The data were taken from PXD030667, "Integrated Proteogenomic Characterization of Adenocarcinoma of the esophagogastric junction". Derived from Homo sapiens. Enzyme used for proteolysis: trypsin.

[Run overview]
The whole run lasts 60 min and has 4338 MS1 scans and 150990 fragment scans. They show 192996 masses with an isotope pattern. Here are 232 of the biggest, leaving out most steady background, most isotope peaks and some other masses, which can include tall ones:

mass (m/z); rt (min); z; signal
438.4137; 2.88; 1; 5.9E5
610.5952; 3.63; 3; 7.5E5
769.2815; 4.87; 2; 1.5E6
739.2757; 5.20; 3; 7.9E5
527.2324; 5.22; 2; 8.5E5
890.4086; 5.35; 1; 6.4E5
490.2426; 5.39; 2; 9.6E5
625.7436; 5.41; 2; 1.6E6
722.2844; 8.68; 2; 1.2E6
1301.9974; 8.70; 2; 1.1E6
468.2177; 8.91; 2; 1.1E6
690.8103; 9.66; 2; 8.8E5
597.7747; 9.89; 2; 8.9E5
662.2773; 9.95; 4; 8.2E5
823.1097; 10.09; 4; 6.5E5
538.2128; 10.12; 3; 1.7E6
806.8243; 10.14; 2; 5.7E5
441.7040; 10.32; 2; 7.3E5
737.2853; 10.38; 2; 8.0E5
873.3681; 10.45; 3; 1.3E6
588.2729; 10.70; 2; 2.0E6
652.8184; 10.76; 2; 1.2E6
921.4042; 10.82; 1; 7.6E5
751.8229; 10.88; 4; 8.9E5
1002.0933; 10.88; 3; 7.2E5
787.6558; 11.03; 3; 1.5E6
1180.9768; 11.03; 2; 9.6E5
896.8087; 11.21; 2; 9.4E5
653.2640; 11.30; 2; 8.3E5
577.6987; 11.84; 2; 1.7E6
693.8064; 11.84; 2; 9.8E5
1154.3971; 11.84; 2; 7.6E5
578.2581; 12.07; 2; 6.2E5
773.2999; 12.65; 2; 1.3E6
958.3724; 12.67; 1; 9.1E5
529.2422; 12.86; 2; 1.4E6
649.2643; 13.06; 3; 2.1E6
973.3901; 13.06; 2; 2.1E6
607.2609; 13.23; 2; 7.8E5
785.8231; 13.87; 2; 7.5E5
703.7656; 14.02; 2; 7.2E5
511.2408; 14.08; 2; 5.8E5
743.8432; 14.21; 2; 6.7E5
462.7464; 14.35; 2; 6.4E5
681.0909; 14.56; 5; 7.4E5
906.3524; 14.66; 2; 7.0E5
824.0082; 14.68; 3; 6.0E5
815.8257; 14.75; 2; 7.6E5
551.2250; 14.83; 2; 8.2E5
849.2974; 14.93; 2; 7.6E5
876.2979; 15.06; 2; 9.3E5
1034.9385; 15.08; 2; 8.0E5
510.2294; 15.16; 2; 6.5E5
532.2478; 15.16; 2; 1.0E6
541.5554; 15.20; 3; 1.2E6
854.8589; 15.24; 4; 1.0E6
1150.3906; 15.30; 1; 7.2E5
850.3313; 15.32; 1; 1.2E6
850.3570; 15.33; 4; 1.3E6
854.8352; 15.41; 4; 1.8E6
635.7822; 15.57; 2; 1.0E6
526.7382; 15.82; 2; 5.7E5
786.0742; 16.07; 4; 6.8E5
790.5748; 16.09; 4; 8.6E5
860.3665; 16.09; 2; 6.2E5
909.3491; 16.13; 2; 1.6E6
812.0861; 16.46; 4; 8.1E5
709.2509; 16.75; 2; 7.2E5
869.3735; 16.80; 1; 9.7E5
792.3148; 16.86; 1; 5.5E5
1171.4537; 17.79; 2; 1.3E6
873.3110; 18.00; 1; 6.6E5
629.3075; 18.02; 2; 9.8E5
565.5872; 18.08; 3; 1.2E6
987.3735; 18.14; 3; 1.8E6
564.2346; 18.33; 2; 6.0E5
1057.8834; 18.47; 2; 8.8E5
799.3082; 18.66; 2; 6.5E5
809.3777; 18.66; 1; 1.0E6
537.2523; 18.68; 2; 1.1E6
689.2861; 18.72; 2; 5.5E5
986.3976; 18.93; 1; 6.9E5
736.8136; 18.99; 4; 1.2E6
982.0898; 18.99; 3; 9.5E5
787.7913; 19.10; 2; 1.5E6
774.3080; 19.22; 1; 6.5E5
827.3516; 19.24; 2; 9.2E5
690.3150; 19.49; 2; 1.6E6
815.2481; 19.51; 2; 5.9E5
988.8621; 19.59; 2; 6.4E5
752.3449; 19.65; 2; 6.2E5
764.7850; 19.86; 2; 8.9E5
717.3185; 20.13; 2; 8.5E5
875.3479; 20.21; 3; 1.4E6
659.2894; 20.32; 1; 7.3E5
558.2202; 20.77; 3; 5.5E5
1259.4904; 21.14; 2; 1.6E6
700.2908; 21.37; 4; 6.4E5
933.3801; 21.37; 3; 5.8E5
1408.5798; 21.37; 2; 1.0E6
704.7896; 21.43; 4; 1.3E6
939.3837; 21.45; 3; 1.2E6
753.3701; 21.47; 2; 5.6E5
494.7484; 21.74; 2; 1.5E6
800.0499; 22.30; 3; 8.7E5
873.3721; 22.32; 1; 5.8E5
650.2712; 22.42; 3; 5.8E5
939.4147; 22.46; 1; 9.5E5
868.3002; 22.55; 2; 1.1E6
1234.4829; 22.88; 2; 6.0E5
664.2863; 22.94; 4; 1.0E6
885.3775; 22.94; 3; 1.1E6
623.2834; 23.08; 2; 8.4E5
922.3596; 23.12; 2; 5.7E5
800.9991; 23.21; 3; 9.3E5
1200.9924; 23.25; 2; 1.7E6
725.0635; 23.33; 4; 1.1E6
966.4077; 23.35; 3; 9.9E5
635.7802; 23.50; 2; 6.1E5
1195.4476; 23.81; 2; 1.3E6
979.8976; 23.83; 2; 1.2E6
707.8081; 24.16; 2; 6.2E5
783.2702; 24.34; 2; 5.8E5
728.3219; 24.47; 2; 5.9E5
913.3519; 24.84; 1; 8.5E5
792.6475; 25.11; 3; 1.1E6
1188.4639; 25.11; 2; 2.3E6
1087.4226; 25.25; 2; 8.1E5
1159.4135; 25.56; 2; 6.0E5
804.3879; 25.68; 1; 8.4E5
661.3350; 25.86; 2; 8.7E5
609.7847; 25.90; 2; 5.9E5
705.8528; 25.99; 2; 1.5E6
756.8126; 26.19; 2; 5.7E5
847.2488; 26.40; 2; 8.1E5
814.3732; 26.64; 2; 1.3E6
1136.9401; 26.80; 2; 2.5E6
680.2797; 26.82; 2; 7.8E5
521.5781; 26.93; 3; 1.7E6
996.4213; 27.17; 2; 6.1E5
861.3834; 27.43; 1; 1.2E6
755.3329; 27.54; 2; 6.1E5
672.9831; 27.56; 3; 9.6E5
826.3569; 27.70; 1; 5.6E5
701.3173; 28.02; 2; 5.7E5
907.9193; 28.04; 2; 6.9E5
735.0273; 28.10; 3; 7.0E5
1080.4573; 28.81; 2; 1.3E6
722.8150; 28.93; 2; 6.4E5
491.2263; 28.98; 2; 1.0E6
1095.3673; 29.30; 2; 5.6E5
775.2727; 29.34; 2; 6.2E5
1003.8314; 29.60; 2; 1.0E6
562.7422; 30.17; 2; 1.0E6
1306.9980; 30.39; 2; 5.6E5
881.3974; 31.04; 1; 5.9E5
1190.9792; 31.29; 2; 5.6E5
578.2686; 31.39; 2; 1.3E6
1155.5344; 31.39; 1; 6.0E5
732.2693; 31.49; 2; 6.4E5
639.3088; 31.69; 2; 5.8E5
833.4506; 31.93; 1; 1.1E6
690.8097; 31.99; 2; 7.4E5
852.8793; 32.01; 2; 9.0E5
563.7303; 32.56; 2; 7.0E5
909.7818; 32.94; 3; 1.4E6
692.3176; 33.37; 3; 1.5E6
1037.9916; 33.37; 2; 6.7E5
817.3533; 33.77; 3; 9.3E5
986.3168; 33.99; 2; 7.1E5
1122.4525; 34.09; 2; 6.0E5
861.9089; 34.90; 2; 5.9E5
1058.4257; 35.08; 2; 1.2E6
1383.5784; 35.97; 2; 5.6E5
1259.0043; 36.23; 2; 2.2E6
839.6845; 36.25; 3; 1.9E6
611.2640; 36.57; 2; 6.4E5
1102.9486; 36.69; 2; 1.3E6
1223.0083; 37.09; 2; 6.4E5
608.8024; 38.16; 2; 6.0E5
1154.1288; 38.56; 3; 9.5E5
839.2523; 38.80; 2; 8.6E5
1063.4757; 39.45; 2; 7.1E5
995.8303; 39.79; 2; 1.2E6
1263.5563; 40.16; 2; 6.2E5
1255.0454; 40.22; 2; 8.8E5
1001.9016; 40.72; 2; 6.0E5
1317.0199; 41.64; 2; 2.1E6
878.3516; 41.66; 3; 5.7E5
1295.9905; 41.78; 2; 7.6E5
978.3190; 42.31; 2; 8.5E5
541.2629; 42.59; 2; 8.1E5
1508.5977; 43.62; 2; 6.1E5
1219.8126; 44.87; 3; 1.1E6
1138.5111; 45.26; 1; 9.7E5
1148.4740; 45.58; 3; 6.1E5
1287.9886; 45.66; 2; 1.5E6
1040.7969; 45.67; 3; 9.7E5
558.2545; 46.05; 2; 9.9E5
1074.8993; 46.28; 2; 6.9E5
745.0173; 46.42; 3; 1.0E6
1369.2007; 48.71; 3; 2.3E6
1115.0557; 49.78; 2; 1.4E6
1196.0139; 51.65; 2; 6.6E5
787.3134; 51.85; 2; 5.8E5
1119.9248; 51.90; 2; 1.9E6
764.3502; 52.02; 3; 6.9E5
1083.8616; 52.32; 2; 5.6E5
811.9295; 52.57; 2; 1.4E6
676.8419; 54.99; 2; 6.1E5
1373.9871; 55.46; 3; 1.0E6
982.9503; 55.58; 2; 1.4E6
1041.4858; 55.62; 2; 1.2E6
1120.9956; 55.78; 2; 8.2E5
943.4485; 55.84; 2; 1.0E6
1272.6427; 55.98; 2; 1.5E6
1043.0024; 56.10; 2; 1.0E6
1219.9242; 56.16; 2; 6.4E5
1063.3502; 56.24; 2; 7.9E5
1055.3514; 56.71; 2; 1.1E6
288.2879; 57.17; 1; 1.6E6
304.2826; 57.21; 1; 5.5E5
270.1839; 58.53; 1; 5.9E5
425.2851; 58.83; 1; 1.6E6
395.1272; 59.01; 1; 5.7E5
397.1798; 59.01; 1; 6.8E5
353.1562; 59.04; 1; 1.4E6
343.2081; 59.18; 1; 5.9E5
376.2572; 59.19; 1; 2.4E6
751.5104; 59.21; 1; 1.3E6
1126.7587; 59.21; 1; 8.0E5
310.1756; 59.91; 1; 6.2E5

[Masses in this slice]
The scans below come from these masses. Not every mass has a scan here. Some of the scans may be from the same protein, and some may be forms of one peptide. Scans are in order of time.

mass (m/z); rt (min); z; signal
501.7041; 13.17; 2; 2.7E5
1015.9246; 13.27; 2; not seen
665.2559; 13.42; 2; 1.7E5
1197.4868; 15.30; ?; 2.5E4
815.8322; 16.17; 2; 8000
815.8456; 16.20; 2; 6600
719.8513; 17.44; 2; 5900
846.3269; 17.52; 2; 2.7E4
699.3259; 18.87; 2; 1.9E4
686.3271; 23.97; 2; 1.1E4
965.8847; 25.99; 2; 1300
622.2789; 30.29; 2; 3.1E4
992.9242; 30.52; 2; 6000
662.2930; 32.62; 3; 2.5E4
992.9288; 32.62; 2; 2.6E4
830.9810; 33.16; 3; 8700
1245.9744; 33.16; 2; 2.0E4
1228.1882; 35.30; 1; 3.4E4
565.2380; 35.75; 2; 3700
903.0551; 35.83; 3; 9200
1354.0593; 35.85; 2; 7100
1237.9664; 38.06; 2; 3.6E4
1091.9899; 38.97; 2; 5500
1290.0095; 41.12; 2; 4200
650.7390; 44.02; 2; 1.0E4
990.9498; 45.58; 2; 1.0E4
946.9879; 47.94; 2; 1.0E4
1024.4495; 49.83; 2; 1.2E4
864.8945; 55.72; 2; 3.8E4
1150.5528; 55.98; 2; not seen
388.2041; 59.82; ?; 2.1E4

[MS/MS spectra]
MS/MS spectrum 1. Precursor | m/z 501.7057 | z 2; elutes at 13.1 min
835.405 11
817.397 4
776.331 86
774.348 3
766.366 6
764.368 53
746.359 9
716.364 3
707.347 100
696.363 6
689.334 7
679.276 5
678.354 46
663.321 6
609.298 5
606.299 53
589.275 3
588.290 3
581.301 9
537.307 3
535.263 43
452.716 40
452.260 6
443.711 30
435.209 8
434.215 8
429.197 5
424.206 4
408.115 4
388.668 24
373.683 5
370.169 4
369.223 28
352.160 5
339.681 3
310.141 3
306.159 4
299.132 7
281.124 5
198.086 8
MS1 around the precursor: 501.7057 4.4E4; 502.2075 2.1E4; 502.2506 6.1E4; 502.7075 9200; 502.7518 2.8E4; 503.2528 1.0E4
Ion assignments: {"b3-H3PO4": 198.086, "b4-H3PO4": 299.132, "y2": 306.159, "b5-H3PO4": 370.169, "y7-H2O(2+)": 373.683, "y3": 434.215, "precursor-H3PO4(2+)": 452.716, "y4": 535.263, "y5-H2O": 588.290, "y5-NH3": 589.275, "y5": 606.299, "y6-H2O": 689.334, "y6": 707.347, "y7-H2O": 746.359, "y7": 764.368, "y8-H2O": 817.397, "y8": 835.405}
Candidate: S[Phospho]AGTATQMR (confidence 99%)

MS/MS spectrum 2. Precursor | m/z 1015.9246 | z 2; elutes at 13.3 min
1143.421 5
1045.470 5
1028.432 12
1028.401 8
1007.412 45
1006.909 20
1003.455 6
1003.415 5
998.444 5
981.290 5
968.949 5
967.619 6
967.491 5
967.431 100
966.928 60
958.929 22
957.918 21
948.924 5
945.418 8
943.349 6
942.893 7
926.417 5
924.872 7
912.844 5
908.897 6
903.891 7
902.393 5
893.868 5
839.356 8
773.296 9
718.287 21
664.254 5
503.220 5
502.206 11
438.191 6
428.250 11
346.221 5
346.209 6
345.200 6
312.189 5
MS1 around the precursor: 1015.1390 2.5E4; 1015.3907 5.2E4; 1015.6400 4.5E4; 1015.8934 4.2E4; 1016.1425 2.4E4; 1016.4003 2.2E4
Ion assignments: {"y4-H3PO4": 428.250, "b4": 502.206, "b6": 718.287, "b16-H3PO4(2+)": 893.868, "y16-NH3(2+)": 942.893, "precursor-H3PO4(2+)": 966.928, "precursor-H3PO4(2+) isotope": 967.431, "b9": 1003.415, "precursor-H2O(2+)": 1006.909, "precursor-NH3(2+)": 1007.412, "y8": 1028.432, "y9-H3PO4": 1045.470}
Candidate: EKEDTDVADGC[Carbamidomethyl]RET[Phospho]PTK (confidence 65%) or EKEDTDVADGC[Carbamidomethyl]RETPT[Phospho]K (confidence 25%)

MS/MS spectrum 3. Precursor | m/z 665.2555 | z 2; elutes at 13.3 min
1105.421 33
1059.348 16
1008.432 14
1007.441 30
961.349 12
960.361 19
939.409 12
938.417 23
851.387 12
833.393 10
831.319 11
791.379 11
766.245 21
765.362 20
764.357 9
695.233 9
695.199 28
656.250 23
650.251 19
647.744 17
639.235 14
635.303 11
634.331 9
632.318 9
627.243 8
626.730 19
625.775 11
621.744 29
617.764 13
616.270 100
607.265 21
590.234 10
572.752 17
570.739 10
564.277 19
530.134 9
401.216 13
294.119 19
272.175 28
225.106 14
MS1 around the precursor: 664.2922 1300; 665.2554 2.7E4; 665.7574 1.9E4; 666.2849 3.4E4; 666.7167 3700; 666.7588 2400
Ion assignments: {"y2": 272.175, "b3-H3PO4": 294.119, "y3": 401.216, "y4": 564.277, "y10-H3PO4(2+)": 572.752, "precursor-H3PO4(2+)": 616.270, "y10(2+)": 621.744, "y5": 635.303, "precursor-H2O(2+)": 656.250, "b6": 695.199, "y6": 764.357, "b7": 766.245, "b8-H3PO4": 831.319, "y7-H2O": 833.393, "y7": 851.387, "y8": 938.417, "b9-H3PO4": 960.361, "y9-H3PO4": 1007.441, "y9": 1105.421}
Candidate: SHS[Phospho]SSEAYEPR (confidence 95%)

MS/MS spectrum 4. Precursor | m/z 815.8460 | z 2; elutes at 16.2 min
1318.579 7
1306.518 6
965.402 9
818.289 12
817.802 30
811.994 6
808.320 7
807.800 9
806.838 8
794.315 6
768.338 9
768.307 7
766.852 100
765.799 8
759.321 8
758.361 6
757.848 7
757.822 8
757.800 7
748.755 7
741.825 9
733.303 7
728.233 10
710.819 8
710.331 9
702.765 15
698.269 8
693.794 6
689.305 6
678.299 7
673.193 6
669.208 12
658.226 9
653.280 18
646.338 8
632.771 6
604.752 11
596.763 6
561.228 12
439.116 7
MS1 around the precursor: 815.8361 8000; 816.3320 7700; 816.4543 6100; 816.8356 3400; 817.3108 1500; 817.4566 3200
Ion assignments: {"y5": 646.338, "b13-H3PO4(2+)": 693.794, "y6-NH3": 758.361, "precursor-H3PO4(2+)": 766.852, "precursor-H2O(2+)": 806.838, "y12-NH3": 1318.579}
Candidate: S[Phospho]KSTEDGAELEEQK (confidence 30%) or SKS[Phospho]TEDGAELEEQK (confidence 20%) or SKST[Phospho]EDGAELEEQK (confidence 10%)

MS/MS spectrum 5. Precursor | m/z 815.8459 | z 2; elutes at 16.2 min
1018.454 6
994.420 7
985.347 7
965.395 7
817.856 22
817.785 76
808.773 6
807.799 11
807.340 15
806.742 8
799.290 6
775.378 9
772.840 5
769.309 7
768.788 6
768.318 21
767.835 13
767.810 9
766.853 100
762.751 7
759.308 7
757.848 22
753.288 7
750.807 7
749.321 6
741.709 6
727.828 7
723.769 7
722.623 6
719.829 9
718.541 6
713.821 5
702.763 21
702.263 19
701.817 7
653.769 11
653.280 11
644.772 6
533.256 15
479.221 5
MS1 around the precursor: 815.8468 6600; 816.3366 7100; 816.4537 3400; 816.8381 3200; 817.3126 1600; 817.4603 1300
Ion assignments: {"y4": 533.256, "precursor-H3PO4(2+)": 766.853, "y6": 775.378, "precursor-NH3(2+)": 807.340, "b9": 985.347, "y9": 1018.454}
Candidate: S[Phospho]KSTEDGAELEEQK (confidence 45%) or SKS[Phospho]TEDGAELEEQK (confidence 30%) or SKST[Phospho]EDGAELEEQK (confidence 15%)

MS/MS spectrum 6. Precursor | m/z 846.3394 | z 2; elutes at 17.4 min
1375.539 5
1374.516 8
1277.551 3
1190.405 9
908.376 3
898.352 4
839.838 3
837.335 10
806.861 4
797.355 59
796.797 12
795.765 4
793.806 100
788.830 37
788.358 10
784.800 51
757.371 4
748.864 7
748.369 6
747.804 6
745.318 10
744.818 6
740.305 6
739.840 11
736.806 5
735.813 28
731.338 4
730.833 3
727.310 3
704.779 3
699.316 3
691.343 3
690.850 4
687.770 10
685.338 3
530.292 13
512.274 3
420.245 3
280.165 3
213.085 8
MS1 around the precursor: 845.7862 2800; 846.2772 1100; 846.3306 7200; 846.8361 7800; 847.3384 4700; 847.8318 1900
Ion assignments: {"b2": 213.085, "y5-H2O": 512.274, "y5": 530.292, "y12(2+)": 704.779, "b7": 731.338, "y14-H3PO4(2+)": 739.840, "y13(2+)": 740.305, "y14(2+)": 788.830, "precursor-H3PO4(2+)": 797.355, "precursor-H2O(2+)": 837.335, "b8": 898.352}
Candidate: DPAGAYRS[Phospho]PS[Phospho]PQGTK (confidence 80%) or DPAGAY[Phospho]RSPS[Phospho]PQGTK (confidence 5%)

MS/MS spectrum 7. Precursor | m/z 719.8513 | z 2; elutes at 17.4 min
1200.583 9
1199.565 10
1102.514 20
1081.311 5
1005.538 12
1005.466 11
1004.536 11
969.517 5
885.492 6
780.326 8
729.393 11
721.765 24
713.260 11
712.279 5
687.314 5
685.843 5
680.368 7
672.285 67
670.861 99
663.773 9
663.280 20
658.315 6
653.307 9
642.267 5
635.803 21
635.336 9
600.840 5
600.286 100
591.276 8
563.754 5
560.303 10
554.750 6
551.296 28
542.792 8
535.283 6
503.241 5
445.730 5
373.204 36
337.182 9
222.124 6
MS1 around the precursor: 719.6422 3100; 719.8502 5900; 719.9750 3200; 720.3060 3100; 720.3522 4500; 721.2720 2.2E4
Ion assignments: {"b3-H2O": 222.124, "b4": 337.182, "y3": 373.204, "y8(2+)": 503.241, "y10-H3PO4(2+)": 551.296, "y10-H2O(2+)": 591.276, "y10(2+)": 600.286, "y12-H3PO4(2+)": 635.336, "y11(2+)": 635.803, "precursor-H3PO4(2+)": 670.861, "y6": 780.326, "b9": 885.492, "y9-H3PO4": 1004.536, "y8": 1005.466, "y9-H3PO4 isotope": 1005.538, "y9": 1102.514, "y10": 1199.565}
Candidate: APAPPPKPET[Phospho]PEK (confidence 99%)

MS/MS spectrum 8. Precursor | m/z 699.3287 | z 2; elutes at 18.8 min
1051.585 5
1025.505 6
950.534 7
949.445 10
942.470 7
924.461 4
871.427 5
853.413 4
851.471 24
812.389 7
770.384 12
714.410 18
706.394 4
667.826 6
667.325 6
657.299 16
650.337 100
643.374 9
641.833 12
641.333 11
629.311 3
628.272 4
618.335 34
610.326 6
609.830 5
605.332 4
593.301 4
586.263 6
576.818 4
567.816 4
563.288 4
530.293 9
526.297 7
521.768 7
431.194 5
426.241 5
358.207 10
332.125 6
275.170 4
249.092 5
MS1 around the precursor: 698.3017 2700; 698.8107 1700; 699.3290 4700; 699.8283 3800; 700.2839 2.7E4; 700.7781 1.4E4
Ion assignments: {"b5-H3PO4": 530.293, "y10-H3PO4(2+)": 576.818, "b5": 628.272, "b6-H3PO4": 643.374, "precursor-H3PO4(2+)": 650.337, "y5": 657.299, "y6": 770.384, "y7-H2O": 853.413, "y7": 871.427}
Candidate: FLS[Phospho]VTLVFPS[Phospho]K (confidence 90%)

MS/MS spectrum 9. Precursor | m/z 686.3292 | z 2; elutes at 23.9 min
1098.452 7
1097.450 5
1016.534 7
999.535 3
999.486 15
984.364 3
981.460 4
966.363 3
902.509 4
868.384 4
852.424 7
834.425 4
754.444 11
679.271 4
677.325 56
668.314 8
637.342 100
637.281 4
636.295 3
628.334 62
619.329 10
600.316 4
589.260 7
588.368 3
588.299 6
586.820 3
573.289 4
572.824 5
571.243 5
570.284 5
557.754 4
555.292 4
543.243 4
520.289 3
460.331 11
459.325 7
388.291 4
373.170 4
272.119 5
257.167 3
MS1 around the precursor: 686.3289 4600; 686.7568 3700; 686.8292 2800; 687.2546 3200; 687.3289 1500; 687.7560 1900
Ion assignments: {"b3": 373.170, "y3": 388.291, "y4": 459.325, "y9(2+)": 557.754, "y10-H3PO4(2+)": 572.824, "y5": 588.368, "b5-H3PO4": 589.260, "precursor-H3PO4(2+)": 637.342, "precursor-H2O(2+)": 677.325, "y7-H3PO4": 754.444, "y7": 852.424, "b8-H2O": 966.363, "b8": 984.364, "y8": 999.486, "y9-H3PO4": 1016.534, "b9": 1097.450, "b9 isotope": 1098.452}
Candidate: EKDFS[Phospho]PEALKK (confidence 99%)

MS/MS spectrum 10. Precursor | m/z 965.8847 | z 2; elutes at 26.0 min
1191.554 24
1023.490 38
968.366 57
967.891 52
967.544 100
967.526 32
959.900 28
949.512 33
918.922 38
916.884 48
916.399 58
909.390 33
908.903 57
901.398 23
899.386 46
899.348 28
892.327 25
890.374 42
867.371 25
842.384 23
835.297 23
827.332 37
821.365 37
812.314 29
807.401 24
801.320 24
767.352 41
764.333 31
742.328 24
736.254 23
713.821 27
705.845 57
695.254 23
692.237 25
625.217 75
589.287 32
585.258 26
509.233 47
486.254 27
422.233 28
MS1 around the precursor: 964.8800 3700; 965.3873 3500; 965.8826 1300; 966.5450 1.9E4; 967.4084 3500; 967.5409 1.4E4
Ion assignments: {"y4": 509.233, "b10-H3PO4": 867.371, "y10": 1023.490, "y12": 1191.554}
Candidate: EANNGSS[Phospho]PAGSLADAM[Oxidation]SQK (confidence 35%) or EANNGS[Phospho]SPAGSLADAM[Oxidation]SQK (confidence 20%)

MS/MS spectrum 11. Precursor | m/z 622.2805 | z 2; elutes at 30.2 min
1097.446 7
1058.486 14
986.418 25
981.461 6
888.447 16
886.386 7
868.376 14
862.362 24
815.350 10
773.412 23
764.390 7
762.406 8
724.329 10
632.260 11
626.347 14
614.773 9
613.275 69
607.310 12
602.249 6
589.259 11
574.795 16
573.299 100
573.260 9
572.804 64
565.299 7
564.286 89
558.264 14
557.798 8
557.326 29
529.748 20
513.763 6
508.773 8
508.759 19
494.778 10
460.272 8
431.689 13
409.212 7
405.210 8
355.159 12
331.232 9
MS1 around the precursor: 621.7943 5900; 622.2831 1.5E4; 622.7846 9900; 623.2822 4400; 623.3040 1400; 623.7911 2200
Against scan 9, the neutral mass is about 128.10 Da lighter. Shared peaks include scan 9's b9. Shifted by that mass: scan 9's y4 to 331.232 (y3 here), y5 to 460.272 (y4 here), y7 to 724.329 (y6 here).
Ion assignments: {"y3": 331.232, "b3-H2O": 355.159, "y4": 460.272, "y9-H3PO4(2+)": 508.773, "y5": 557.326, "precursor-H3PO4(2+)": 573.299, "b5-H3PO4": 589.259, "precursor-H2O(2+)": 613.275, "y6-H3PO4": 626.347, "y6": 724.329, "y7-H3PO4": 773.412, "b7-H3PO4": 815.350, "b8-H3PO4": 886.386, "y8-H3PO4": 888.447, "y8": 986.418, "b9": 1097.446}
Candidate: EKDFS[Phospho]PEALK (confidence 99%)

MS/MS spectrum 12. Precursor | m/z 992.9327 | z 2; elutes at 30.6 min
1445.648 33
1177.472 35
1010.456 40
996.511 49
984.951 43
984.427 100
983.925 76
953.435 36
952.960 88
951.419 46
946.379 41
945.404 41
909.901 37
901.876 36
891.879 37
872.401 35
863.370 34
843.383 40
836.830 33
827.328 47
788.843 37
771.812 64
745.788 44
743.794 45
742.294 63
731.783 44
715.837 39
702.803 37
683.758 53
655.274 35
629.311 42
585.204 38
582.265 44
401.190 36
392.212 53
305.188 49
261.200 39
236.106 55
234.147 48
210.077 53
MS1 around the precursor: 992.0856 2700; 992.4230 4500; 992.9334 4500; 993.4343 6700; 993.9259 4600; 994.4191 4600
Ion assignments: {"y2": 234.147, "y3": 305.188, "y4": 392.212, "Y[Phospho]NNL internal": 585.204, "b11(2+)": 683.758, "b12-H2O(2+)": 731.783, "y13(2+)": 771.812, "y14-H2O(2+)": 827.328, "b8": 872.401, "precursor-H2O(2+)": 983.925, "precursor-NH3(2+)": 984.427}
Candidate: SLLEGQEDHY[Phospho]NNLSASK (confidence 65%) or S[Phospho]LLEGQEDHYNNLSASK (confidence 15%) or SLLEGQEDHYNNLS[Phospho]ASK (confidence 5%)

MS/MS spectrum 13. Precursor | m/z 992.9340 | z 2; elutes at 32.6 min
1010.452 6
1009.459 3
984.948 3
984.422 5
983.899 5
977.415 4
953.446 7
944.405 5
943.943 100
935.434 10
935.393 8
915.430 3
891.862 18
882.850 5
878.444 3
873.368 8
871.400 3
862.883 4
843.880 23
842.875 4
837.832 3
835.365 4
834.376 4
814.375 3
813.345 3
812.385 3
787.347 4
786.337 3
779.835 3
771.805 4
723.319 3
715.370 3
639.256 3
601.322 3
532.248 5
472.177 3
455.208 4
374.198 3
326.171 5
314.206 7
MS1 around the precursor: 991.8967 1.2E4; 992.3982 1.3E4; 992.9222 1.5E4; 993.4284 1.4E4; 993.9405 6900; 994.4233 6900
Ion assignments: {"b3": 314.206, "y4-H3PO4": 374.198, "y4": 472.177, "y6-H3PO4": 601.322, "y7-H3PO4": 715.370, "y13(2+)": 771.805, "y14-H3PO4(2+)": 787.347, "y7": 813.345, "y15-H3PO4(2+)": 843.880, "y8-H3PO4": 878.444, "precursor-H3PO4(2+)": 943.943, "precursor-NH3(2+)": 984.422, "b9": 1009.459}
Candidate: SLLEGQEDHYNNLS[Phospho]ASK (confidence 45%) or SLLEGQEDHYNNLSAS[Phospho]K (confidence 45%)

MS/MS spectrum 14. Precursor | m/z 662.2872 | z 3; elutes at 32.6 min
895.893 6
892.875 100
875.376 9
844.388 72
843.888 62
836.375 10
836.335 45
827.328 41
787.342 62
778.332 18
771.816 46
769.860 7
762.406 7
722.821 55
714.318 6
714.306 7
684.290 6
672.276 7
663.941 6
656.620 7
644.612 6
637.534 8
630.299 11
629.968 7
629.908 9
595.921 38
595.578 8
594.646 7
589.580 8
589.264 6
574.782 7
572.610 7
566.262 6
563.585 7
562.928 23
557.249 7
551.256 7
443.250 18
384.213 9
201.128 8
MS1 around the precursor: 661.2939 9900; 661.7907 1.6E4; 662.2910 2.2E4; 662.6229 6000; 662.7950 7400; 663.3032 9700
Ion assignments: {"b4": 443.250, "precursor-NH3(3+)": 656.620, "y13-H3PO4(2+)": 722.821, "y13(2+)": 771.816, "y14-H3PO4(2+)": 787.342, "y14-H2O(2+)": 827.328, "y14(2+)": 836.335, "y15-H3PO4(2+)": 843.888, "y15-H3PO4(2+) isotope": 844.388, "y15(2+)": 892.875}
Candidate: SLLEGQEDHYNNLS[Phospho]ASK (confidence 70%) or SLLEGQEDHYNNLSAS[Phospho]K (confidence 20%)

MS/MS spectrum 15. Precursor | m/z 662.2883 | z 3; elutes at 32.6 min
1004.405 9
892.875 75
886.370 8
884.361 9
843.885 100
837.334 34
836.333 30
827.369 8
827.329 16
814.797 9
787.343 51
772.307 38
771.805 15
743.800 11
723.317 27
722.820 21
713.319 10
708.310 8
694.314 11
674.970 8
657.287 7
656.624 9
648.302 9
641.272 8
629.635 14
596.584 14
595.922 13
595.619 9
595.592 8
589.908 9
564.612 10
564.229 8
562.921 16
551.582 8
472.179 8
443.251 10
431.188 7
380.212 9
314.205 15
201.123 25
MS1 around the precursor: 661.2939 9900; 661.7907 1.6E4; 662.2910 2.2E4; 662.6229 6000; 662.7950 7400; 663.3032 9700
Ion assignments: {"b2": 201.123, "b3": 314.205, "b4": 443.251, "y4": 472.179, "precursor-H3PO4(3+)": 629.635, "y12-H3PO4(2+)": 694.314, "y13-H3PO4(2+)": 722.820, "y13-H3PO4(2+) isotope": 723.317, "y13(2+)": 771.805, "y14-H3PO4(2+)": 787.343, "y14-H2O(2+)": 827.329, "b15-H3PO4(2+)": 827.369, "y14(2+)": 836.333, "y15-H3PO4(2+)": 843.885, "y15-NH3(2+)": 884.361, "y15(2+)": 892.875}
Candidate: SLLEGQEDHYNNLS[Phospho]ASK (confidence 55%) or SLLEGQEDHYNNLSAS[Phospho]K (confidence 30%)

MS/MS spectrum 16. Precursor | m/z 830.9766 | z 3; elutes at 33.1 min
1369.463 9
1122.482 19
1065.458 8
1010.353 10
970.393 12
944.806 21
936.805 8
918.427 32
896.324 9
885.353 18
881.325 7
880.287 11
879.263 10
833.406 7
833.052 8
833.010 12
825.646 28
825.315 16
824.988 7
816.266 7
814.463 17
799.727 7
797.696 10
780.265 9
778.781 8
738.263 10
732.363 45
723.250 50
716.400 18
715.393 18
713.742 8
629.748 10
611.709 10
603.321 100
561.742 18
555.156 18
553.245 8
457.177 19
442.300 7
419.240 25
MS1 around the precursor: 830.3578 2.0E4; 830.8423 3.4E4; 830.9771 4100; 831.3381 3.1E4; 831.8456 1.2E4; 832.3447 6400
Ion assignments: {"y3": 419.240, "b4": 555.156, "y10(2+)": 561.742, "y5": 603.321, "b11-H2O(2+)": 611.709, "b13(2+)": 713.742, "b6": 723.250, "y6": 732.363, "b7": 780.265, "precursor-H2O(3+)": 824.988, "precursor-NH3(3+)": 825.315, "precursor-NH3(3+) isotope": 825.646, "b16(2+)": 880.287, "b8": 881.325, "y8": 918.427, "b17(2+)": 944.806, "b9": 1010.353, "y9": 1065.458, "y10": 1122.482, "b12": 1369.463}
Candidate: HSSY[Phospho]PAGTEDDEGM[Oxidation]GEEPSPFR (confidence 40%) or HS[Phospho]SYPAGTEDDEGM[Oxidation]GEEPSPFR (confidence 40%) or HSS[Phospho]YPAGTEDDEGM[Oxidation]GEEPSPFR (confidence 15%)

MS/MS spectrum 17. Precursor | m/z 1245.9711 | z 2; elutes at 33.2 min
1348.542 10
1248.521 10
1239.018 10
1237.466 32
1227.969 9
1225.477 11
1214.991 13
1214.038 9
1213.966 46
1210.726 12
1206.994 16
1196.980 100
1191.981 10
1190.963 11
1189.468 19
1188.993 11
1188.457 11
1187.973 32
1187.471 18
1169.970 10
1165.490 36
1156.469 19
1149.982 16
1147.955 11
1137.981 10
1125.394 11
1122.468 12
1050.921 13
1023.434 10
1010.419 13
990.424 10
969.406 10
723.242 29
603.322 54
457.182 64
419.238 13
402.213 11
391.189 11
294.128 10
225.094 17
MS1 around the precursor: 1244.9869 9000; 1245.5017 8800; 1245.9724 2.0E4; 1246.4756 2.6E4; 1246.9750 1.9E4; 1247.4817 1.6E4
Ion assignments: {"b2": 225.094, "y3-NH3": 402.213, "y3": 419.238, "b4-H3PO4": 457.182, "y5": 603.322, "b6": 723.242, "y10": 1122.468, "b10": 1125.394, "precursor-H3PO4(2+)": 1196.980, "precursor-CH4SO(2+)": 1213.966, "precursor-NH3(2+)": 1237.466, "y12-H2O": 1348.542}
Candidate: HSS[Phospho]YPAGTEDDEGM[Oxidation]GEEPSPFR (confidence 75%) or HS[Phospho]SYPAGTEDDEGM[Oxidation]GEEPSPFR (confidence 5%)

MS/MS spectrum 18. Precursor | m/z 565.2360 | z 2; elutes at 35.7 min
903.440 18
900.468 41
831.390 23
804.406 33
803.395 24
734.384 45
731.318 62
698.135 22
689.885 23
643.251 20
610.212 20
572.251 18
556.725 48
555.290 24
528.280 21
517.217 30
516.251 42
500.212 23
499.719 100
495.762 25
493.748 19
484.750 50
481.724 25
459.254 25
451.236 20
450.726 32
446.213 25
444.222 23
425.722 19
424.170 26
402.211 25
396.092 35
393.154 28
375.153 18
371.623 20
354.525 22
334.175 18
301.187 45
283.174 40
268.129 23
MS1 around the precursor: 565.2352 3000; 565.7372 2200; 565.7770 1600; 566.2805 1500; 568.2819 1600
Ion assignments: {"y3-H2O": 283.174, "y3": 301.187, "b3": 396.092, "y9-H3PO4(2+)": 402.211, "y10-H3PO4(2+)": 450.726, "y5": 459.254, "y10(2+)": 499.719, "precursor-H3PO4(2+)": 516.251, "precursor-NH3(2+)": 556.725, "b8-H3PO4": 731.318, "y8": 734.384, "y9-H3PO4": 803.395, "y10-H3PO4": 900.468}
Candidate: MPS[Phospho]FGASAPGK (confidence 99%)

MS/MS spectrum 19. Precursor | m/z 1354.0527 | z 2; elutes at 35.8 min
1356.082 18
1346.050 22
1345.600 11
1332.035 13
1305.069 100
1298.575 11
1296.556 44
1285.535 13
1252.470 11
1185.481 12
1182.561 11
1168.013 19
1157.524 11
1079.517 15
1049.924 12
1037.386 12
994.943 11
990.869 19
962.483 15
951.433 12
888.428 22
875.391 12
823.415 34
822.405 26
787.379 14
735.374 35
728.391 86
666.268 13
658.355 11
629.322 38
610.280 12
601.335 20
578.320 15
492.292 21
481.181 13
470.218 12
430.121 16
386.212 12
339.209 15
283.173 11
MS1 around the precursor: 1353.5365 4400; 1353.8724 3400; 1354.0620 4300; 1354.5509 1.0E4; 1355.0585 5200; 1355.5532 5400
Ion assignments: {"b4-NH3": 470.218, "y4": 492.292, "b6": 629.322, "b7": 728.391, "y7": 735.374, "y8": 822.405, "b8": 888.428, "y11": 1079.517, "b11-H3PO4": 1157.524, "precursor-H3PO4(2+)": 1305.069}
Candidate: KQETAAVC[Carbamidomethyl]GET[Phospho]DEEAGESGGEGIFR (confidence 90%)

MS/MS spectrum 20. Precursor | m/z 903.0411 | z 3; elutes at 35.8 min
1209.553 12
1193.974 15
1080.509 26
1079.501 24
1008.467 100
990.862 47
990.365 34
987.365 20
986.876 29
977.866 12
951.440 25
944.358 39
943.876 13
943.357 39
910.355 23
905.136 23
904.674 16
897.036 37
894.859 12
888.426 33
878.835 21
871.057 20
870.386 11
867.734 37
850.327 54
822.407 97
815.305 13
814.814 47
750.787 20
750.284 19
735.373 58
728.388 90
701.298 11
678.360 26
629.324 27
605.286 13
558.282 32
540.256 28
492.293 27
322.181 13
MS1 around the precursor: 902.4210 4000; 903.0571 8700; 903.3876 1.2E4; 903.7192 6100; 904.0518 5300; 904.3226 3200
Same neutral mass as scan 19, at another charge and at about the same time. Recurring here: that scan's b6, b7, b8, y4, y7, y8 and y11.
Ion assignments: {"y2": 322.181, "y4": 492.293, "y11(2+)": 540.256, "b5": 558.282, "b6": 629.324, "y6": 678.360, "b13-H3PO4(2+)": 701.298, "b7": 728.388, "y7": 735.373, "b13(2+)": 750.284, "b13(2+) isotope": 750.787, "b14(2+)": 814.814, "y8": 822.407, "b15(2+)": 850.327, "precursor-H3PO4(3+)": 870.386, "b16(2+)": 878.835, "b8": 888.426, "precursor-H2O(3+)": 897.036, "y17(2+)": 910.355, "b17(2+)": 943.357, "y9": 951.440, "b18-H2O(2+)": 977.866, "b18(2+)": 986.876, "y18(2+)": 990.365, "y18(2+) isotope": 990.862, "y10": 1008.467, "y11": 1079.501, "y11 isotope": 1080.509}
Candidate: KQETAAVC[Carbamidomethyl]GET[Phospho]DEEAGESGGEGIFR (confidence 99%)

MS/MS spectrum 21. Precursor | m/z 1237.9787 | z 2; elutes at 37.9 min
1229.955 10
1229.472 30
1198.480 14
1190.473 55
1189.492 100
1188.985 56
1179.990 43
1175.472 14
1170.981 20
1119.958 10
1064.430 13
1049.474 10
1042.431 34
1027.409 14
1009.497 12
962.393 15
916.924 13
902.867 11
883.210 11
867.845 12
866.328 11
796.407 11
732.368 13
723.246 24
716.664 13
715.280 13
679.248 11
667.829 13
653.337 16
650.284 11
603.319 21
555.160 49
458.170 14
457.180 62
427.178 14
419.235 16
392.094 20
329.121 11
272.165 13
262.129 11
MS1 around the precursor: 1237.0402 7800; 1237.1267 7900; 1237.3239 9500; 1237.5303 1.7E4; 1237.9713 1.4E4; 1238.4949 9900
Ion assignments: {"b3": 392.094, "y3": 419.235, "b4-H3PO4": 457.180, "b4": 555.160, "y5": 603.319, "b6": 723.246, "y6": 732.368, "y16-H2O(2+)": 867.845, "b10-H3PO4": 1027.409, "y19(2+)": 1042.431, "y9": 1049.474, "precursor-H3PO4(2+)": 1188.985, "precursor-H3PO4(2+) isotope": 1189.492, "precursor-NH3(2+)": 1229.472}
Candidate: HS[Phospho]SYPAGTEDDEGMGEEPSPFR (confidence 60%) or HSS[Phospho]YPAGTEDDEGMGEEPSPFR (confidence 30%)

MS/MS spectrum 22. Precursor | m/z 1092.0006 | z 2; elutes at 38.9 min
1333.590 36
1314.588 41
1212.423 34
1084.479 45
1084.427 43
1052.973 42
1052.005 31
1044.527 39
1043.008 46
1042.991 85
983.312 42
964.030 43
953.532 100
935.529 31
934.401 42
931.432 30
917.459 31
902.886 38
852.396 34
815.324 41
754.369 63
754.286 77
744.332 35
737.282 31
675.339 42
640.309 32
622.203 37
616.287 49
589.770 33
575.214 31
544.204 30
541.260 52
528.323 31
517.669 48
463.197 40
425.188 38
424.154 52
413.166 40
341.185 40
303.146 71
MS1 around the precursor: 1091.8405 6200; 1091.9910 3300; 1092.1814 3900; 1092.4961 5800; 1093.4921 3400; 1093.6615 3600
Ion assignments: {"b3": 341.185, "PDAE internal": 413.166, "b5": 541.260, "b11-H2O(2+)": 616.287, "b16(2+)": 902.886, "y8": 934.401, "b9-H2O": 935.529, "b9": 953.532, "precursor-H3PO4(2+)": 1043.008}
Candidate: KPDAEVLTVES[Phospho]PEEEAMTK (confidence 90%)

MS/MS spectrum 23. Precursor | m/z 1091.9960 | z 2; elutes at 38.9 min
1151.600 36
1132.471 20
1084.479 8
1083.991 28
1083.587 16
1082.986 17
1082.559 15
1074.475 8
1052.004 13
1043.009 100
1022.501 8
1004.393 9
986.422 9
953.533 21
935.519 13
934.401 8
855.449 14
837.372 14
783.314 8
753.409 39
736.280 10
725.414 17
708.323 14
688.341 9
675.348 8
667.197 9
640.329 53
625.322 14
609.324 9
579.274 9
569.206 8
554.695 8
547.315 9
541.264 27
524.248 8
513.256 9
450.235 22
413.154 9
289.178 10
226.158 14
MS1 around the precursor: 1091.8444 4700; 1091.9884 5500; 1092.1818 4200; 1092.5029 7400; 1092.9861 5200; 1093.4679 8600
The same precursor as scan 22 and at about the same time. Recurring here: scan 22's b5, b9 and y8.
Ion assignments: {"b2": 226.158, "y4": 450.235, "b5": 541.264, "y5": 579.274, "PDAEVL internal": 625.322, "b6": 640.329, "y6": 708.323, "a7": 725.414, "b7": 753.409, "y7": 837.372, "y8": 934.401, "b9-H2O": 935.519, "b9": 953.533, "precursor-H3PO4(2+)": 1043.009, "b10": 1082.559, "precursor-H2O(2+)": 1082.986, "y10-H3PO4": 1132.471, "b11-H3PO4": 1151.600}
Candidate: KPDAEVLTVES[Phospho]PEEEAMTK (confidence 99%)

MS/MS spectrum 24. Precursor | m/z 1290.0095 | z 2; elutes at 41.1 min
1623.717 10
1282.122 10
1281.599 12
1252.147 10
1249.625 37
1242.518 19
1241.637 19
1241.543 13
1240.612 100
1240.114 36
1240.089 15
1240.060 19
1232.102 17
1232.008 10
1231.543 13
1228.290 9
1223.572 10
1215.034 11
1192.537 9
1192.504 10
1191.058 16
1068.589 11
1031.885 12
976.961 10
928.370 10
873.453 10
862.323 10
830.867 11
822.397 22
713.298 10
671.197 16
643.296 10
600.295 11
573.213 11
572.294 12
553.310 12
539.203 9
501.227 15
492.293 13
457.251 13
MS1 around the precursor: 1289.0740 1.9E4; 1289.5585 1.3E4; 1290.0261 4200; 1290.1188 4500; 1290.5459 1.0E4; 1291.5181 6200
Ion assignments: {"y4": 492.293, "b5": 501.227, "b6": 600.295, "b9-H2O": 928.370}
Candidate: QETAAVC[Carbamidomethyl]GETDEEAGES[Phospho]GGEGIFR (confidence 45%) or QETAAVC[Carbamidomethyl]GET[Phospho]DEEAGESGGEGIFR (confidence 15%)

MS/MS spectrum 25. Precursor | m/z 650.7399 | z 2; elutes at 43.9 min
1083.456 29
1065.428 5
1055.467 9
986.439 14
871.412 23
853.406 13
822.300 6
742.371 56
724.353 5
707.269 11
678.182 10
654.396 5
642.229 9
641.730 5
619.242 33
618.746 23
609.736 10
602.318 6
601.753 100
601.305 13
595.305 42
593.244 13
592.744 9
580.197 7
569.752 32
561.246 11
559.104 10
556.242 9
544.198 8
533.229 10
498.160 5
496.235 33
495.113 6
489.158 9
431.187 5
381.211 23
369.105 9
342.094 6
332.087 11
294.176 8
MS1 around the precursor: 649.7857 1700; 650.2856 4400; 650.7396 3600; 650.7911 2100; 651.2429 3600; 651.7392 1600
Ion assignments: {"y2": 294.176, "b3-H3PO4": 332.087, "y3": 381.211, "y4": 496.235, "b4": 559.104, "y5": 595.305, "precursor-H3PO4(2+)": 601.753, "precursor-H2O(2+)": 641.730, "precursor-NH3(2+)": 642.229, "b6-H3PO4": 707.269, "y6-H2O": 724.353, "y6": 742.371, "b7-H3PO4": 822.300, "y7-H2O": 853.406, "y7": 871.412, "y8": 986.439, "y9-H3PO4": 1055.467}
Candidate: M[Oxidation]S[Phospho]DEFVDSFK (confidence 99%)

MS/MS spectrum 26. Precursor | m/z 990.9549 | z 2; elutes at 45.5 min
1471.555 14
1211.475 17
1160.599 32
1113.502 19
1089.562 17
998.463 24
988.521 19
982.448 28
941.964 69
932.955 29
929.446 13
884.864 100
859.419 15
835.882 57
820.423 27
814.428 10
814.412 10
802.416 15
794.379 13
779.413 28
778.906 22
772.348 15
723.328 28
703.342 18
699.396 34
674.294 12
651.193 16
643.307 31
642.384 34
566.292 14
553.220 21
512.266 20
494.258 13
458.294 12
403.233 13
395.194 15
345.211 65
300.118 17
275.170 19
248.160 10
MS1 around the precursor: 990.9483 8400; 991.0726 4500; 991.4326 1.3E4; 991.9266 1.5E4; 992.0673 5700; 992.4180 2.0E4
Ion assignments: {"y3": 275.170, "y5": 403.233, "b6-H3PO4": 553.220, "y6": 566.292, "b6": 651.193, "y7": 703.342, "b8-H3PO4": 723.328, "y16(2+)": 778.906, "y16(2+) isotope": 779.413, "b9-H3PO4": 794.379, "y8": 802.416, "y17-H3PO4(2+)": 820.423, "precursor-H3PO4(2+)": 941.964, "precursor-NH3(2+)": 982.448, "y10": 988.521, "y11": 1089.562, "y12": 1160.599}
Candidate: GGET[Phospho]PEGLATSVVHYGAGAK (confidence 99%)

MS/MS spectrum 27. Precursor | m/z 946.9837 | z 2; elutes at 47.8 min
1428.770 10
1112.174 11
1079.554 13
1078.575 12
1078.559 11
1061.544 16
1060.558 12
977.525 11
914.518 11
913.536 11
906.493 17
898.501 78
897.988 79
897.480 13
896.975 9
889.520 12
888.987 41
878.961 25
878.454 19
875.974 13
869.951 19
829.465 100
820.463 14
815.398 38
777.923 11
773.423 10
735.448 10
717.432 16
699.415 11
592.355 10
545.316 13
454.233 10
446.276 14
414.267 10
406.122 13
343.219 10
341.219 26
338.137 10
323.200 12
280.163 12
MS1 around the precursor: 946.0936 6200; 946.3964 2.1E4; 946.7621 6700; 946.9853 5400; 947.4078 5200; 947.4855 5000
Ion assignments: {"y3": 341.219, "y7-H3PO4": 717.432, "y7": 815.398, "y16-H3PO4(2+)": 829.465, "y16-NH3(2+)": 869.951, "y16(2+)": 878.454, "y16(2+) isotope": 878.961, "precursor-H3PO4(2+)": 897.988, "b9": 977.525, "b10-H2O": 1060.558, "b10-NH3": 1061.544, "b10": 1078.575}
Candidate: HPPLYQAGLTPPLS[Phospho]PPK (confidence 90%)

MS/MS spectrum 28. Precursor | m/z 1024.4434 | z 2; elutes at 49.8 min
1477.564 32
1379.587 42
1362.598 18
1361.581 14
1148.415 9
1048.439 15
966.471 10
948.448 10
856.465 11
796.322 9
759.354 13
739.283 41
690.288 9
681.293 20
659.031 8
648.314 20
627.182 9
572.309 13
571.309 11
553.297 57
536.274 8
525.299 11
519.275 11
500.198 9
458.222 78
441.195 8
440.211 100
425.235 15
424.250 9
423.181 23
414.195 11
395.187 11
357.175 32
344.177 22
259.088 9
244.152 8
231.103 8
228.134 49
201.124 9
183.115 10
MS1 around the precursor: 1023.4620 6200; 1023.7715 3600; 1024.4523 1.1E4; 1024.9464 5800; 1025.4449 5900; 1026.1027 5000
Ion assignments: {"y2-NH3": 201.124, "b2": 228.134, "LET internal": 344.177, "b3": 357.175, "b4-H2O": 440.211, "b4-NH3": 441.195, "b4": 458.222, "y5": 519.275, "b5-H2O": 553.297, "b5": 571.309, "y6": 648.314, "y13(2+)": 739.283, "y7-H2O": 759.354, "y10-H3PO4": 1048.439, "y13-H3PO4": 1379.587, "y13": 1477.564}
Candidate: NLETLPSFSS[Phospho]DEEDSVAK (confidence 45%) or NLETLPSFS[Phospho]SDEEDSVAK (confidence 40%)

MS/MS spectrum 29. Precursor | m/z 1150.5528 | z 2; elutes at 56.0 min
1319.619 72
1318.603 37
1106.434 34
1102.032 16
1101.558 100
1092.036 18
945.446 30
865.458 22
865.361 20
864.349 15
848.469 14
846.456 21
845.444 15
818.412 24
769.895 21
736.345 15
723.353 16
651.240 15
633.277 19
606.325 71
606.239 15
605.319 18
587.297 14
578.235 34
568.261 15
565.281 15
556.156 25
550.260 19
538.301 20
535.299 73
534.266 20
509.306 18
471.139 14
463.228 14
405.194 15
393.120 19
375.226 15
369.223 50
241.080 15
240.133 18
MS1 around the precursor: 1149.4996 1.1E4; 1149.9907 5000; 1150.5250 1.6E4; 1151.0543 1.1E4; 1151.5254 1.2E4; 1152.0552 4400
Ion assignments: {"y3": 369.223, "y5-H3PO4": 535.299, "y6-H3PO4": 606.325, "y5": 633.277, "b7": 864.349, "y8": 945.446, "precursor-H3PO4(2+)": 1101.558}
Candidate: TEDEEFLIQHLLQAPS[Phospho]PPR (confidence 90%)

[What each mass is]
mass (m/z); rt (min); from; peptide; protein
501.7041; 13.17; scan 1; S[Phospho]AGTATQMR; BAD
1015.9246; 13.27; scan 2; EKEDTDVADGC[Carbamidomethyl]RET[Phospho]PTK (site uncertain); AHNAK2
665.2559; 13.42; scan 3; SHS[Phospho]SSEAYEPR; AHNAK2
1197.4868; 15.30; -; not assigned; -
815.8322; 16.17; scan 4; S[Phospho]KSTEDGAELEEQK (only a guess); AHNAK2, if the peptide is right
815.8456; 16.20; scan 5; S[Phospho]KSTEDGAELEEQK (site uncertain); AHNAK2
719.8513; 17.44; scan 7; APAPPPKPET[Phospho]PEK; PRR12
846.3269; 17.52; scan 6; DPAGAYRS[Phospho]PS[Phospho]PQGTK (site uncertain); PRR12
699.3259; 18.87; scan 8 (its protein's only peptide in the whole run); FLS[Phospho]VTLVFPS[Phospho]K; USP43 (rests on one peptide)
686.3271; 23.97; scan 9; EKDFS[Phospho]PEALKK; EIF3H
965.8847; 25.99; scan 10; EANNGSS[Phospho]PAGSLADAM[Oxidation]SQK (only a guess); STAT5B, if the peptide is right
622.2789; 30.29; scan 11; EKDFS[Phospho]PEALK; EIF3H
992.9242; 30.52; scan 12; SLLEGQEDHY[Phospho]NNLSASK (site uncertain); KRT19 (or a close relative)
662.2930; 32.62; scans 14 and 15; SLLEGQEDHYNNLS[Phospho]ASK (site uncertain); KRT19 (or a close relative)
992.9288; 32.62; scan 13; SLLEGQEDHYNNLS[Phospho]ASK (site uncertain); KRT19 (or a close relative)
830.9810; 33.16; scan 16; HSSY[Phospho]PAGTEDDEGM[Oxidation]GEEPSPFR (site uncertain); BAD
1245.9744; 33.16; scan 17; HSS[Phospho]YPAGTEDDEGM[Oxidation]GEEPSPFR (site uncertain); BAD
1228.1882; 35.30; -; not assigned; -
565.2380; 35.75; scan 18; MPS[Phospho]FGASAPGK; AHNAK2
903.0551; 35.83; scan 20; KQETAAVC[Carbamidomethyl]GET[Phospho]DEEAGESGGEGIFR; PRR12
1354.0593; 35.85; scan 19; KQETAAVC[Carbamidomethyl]GET[Phospho]DEEAGESGGEGIFR; PRR12
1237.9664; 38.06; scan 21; HS[Phospho]SYPAGTEDDEGMGEEPSPFR (site uncertain); BAD
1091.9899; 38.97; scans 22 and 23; KPDAEVLTVES[Phospho]PEEEAMTK; AHNAK2
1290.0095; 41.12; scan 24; QETAAVC[Carbamidomethyl]GETDEEAGES[Phospho]GGEGIFR (only a guess); PRR12, if the peptide is right
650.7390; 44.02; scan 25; M[Oxidation]S[Phospho]DEFVDSFK; BAD
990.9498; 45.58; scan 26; GGET[Phospho]PEGLATSVVHYGAGAK; PRR12
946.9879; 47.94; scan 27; HPPLYQAGLTPPLS[Phospho]PPK; PRR12
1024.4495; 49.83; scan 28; NLETLPSFSS[Phospho]DEEDSVAK (site uncertain); PRR12
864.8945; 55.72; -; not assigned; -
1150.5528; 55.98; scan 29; TEDEEFLIQHLLQAPS[Phospho]PPR; PRR12
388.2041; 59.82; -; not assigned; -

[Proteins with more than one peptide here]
- Scans 1, 16, 17, 21 and 25: 3 peptides of Bcl2-associated agonist of cell death (BAD, Q92934). These scans cover residues 73-94, 117-126 and 134-142 of its 168 residues.
- Scans 2, 3, 5, 18, 22 and 23: 5 peptides of Protein AHNAK2 (AHNAK2, Q8IVF2). These scans cover residues 215-231, 278-288, 1170-1180, 5165-5183 and 5712-5725 of its 5795 residues. Scan 4 may belong here too.
- Scans 6, 7, 19, 20, 26, 27, 28 and 29: 7 peptides of Proline-rich protein 12 (PRR12, Q9ULL5). These scans cover residues 636-654, 735-754, 908-922, 1295-1311, 1373-1390, 1551-1575 and 1696-1708 of its 2036 residues. Scan 24 may belong here too.
- Scans 9 and 11: 2 peptides of Eukaryotic translation initiation factor 3 subunit H (EIF3H, O15372). These scans cover residues 179-189 of its 352 residues.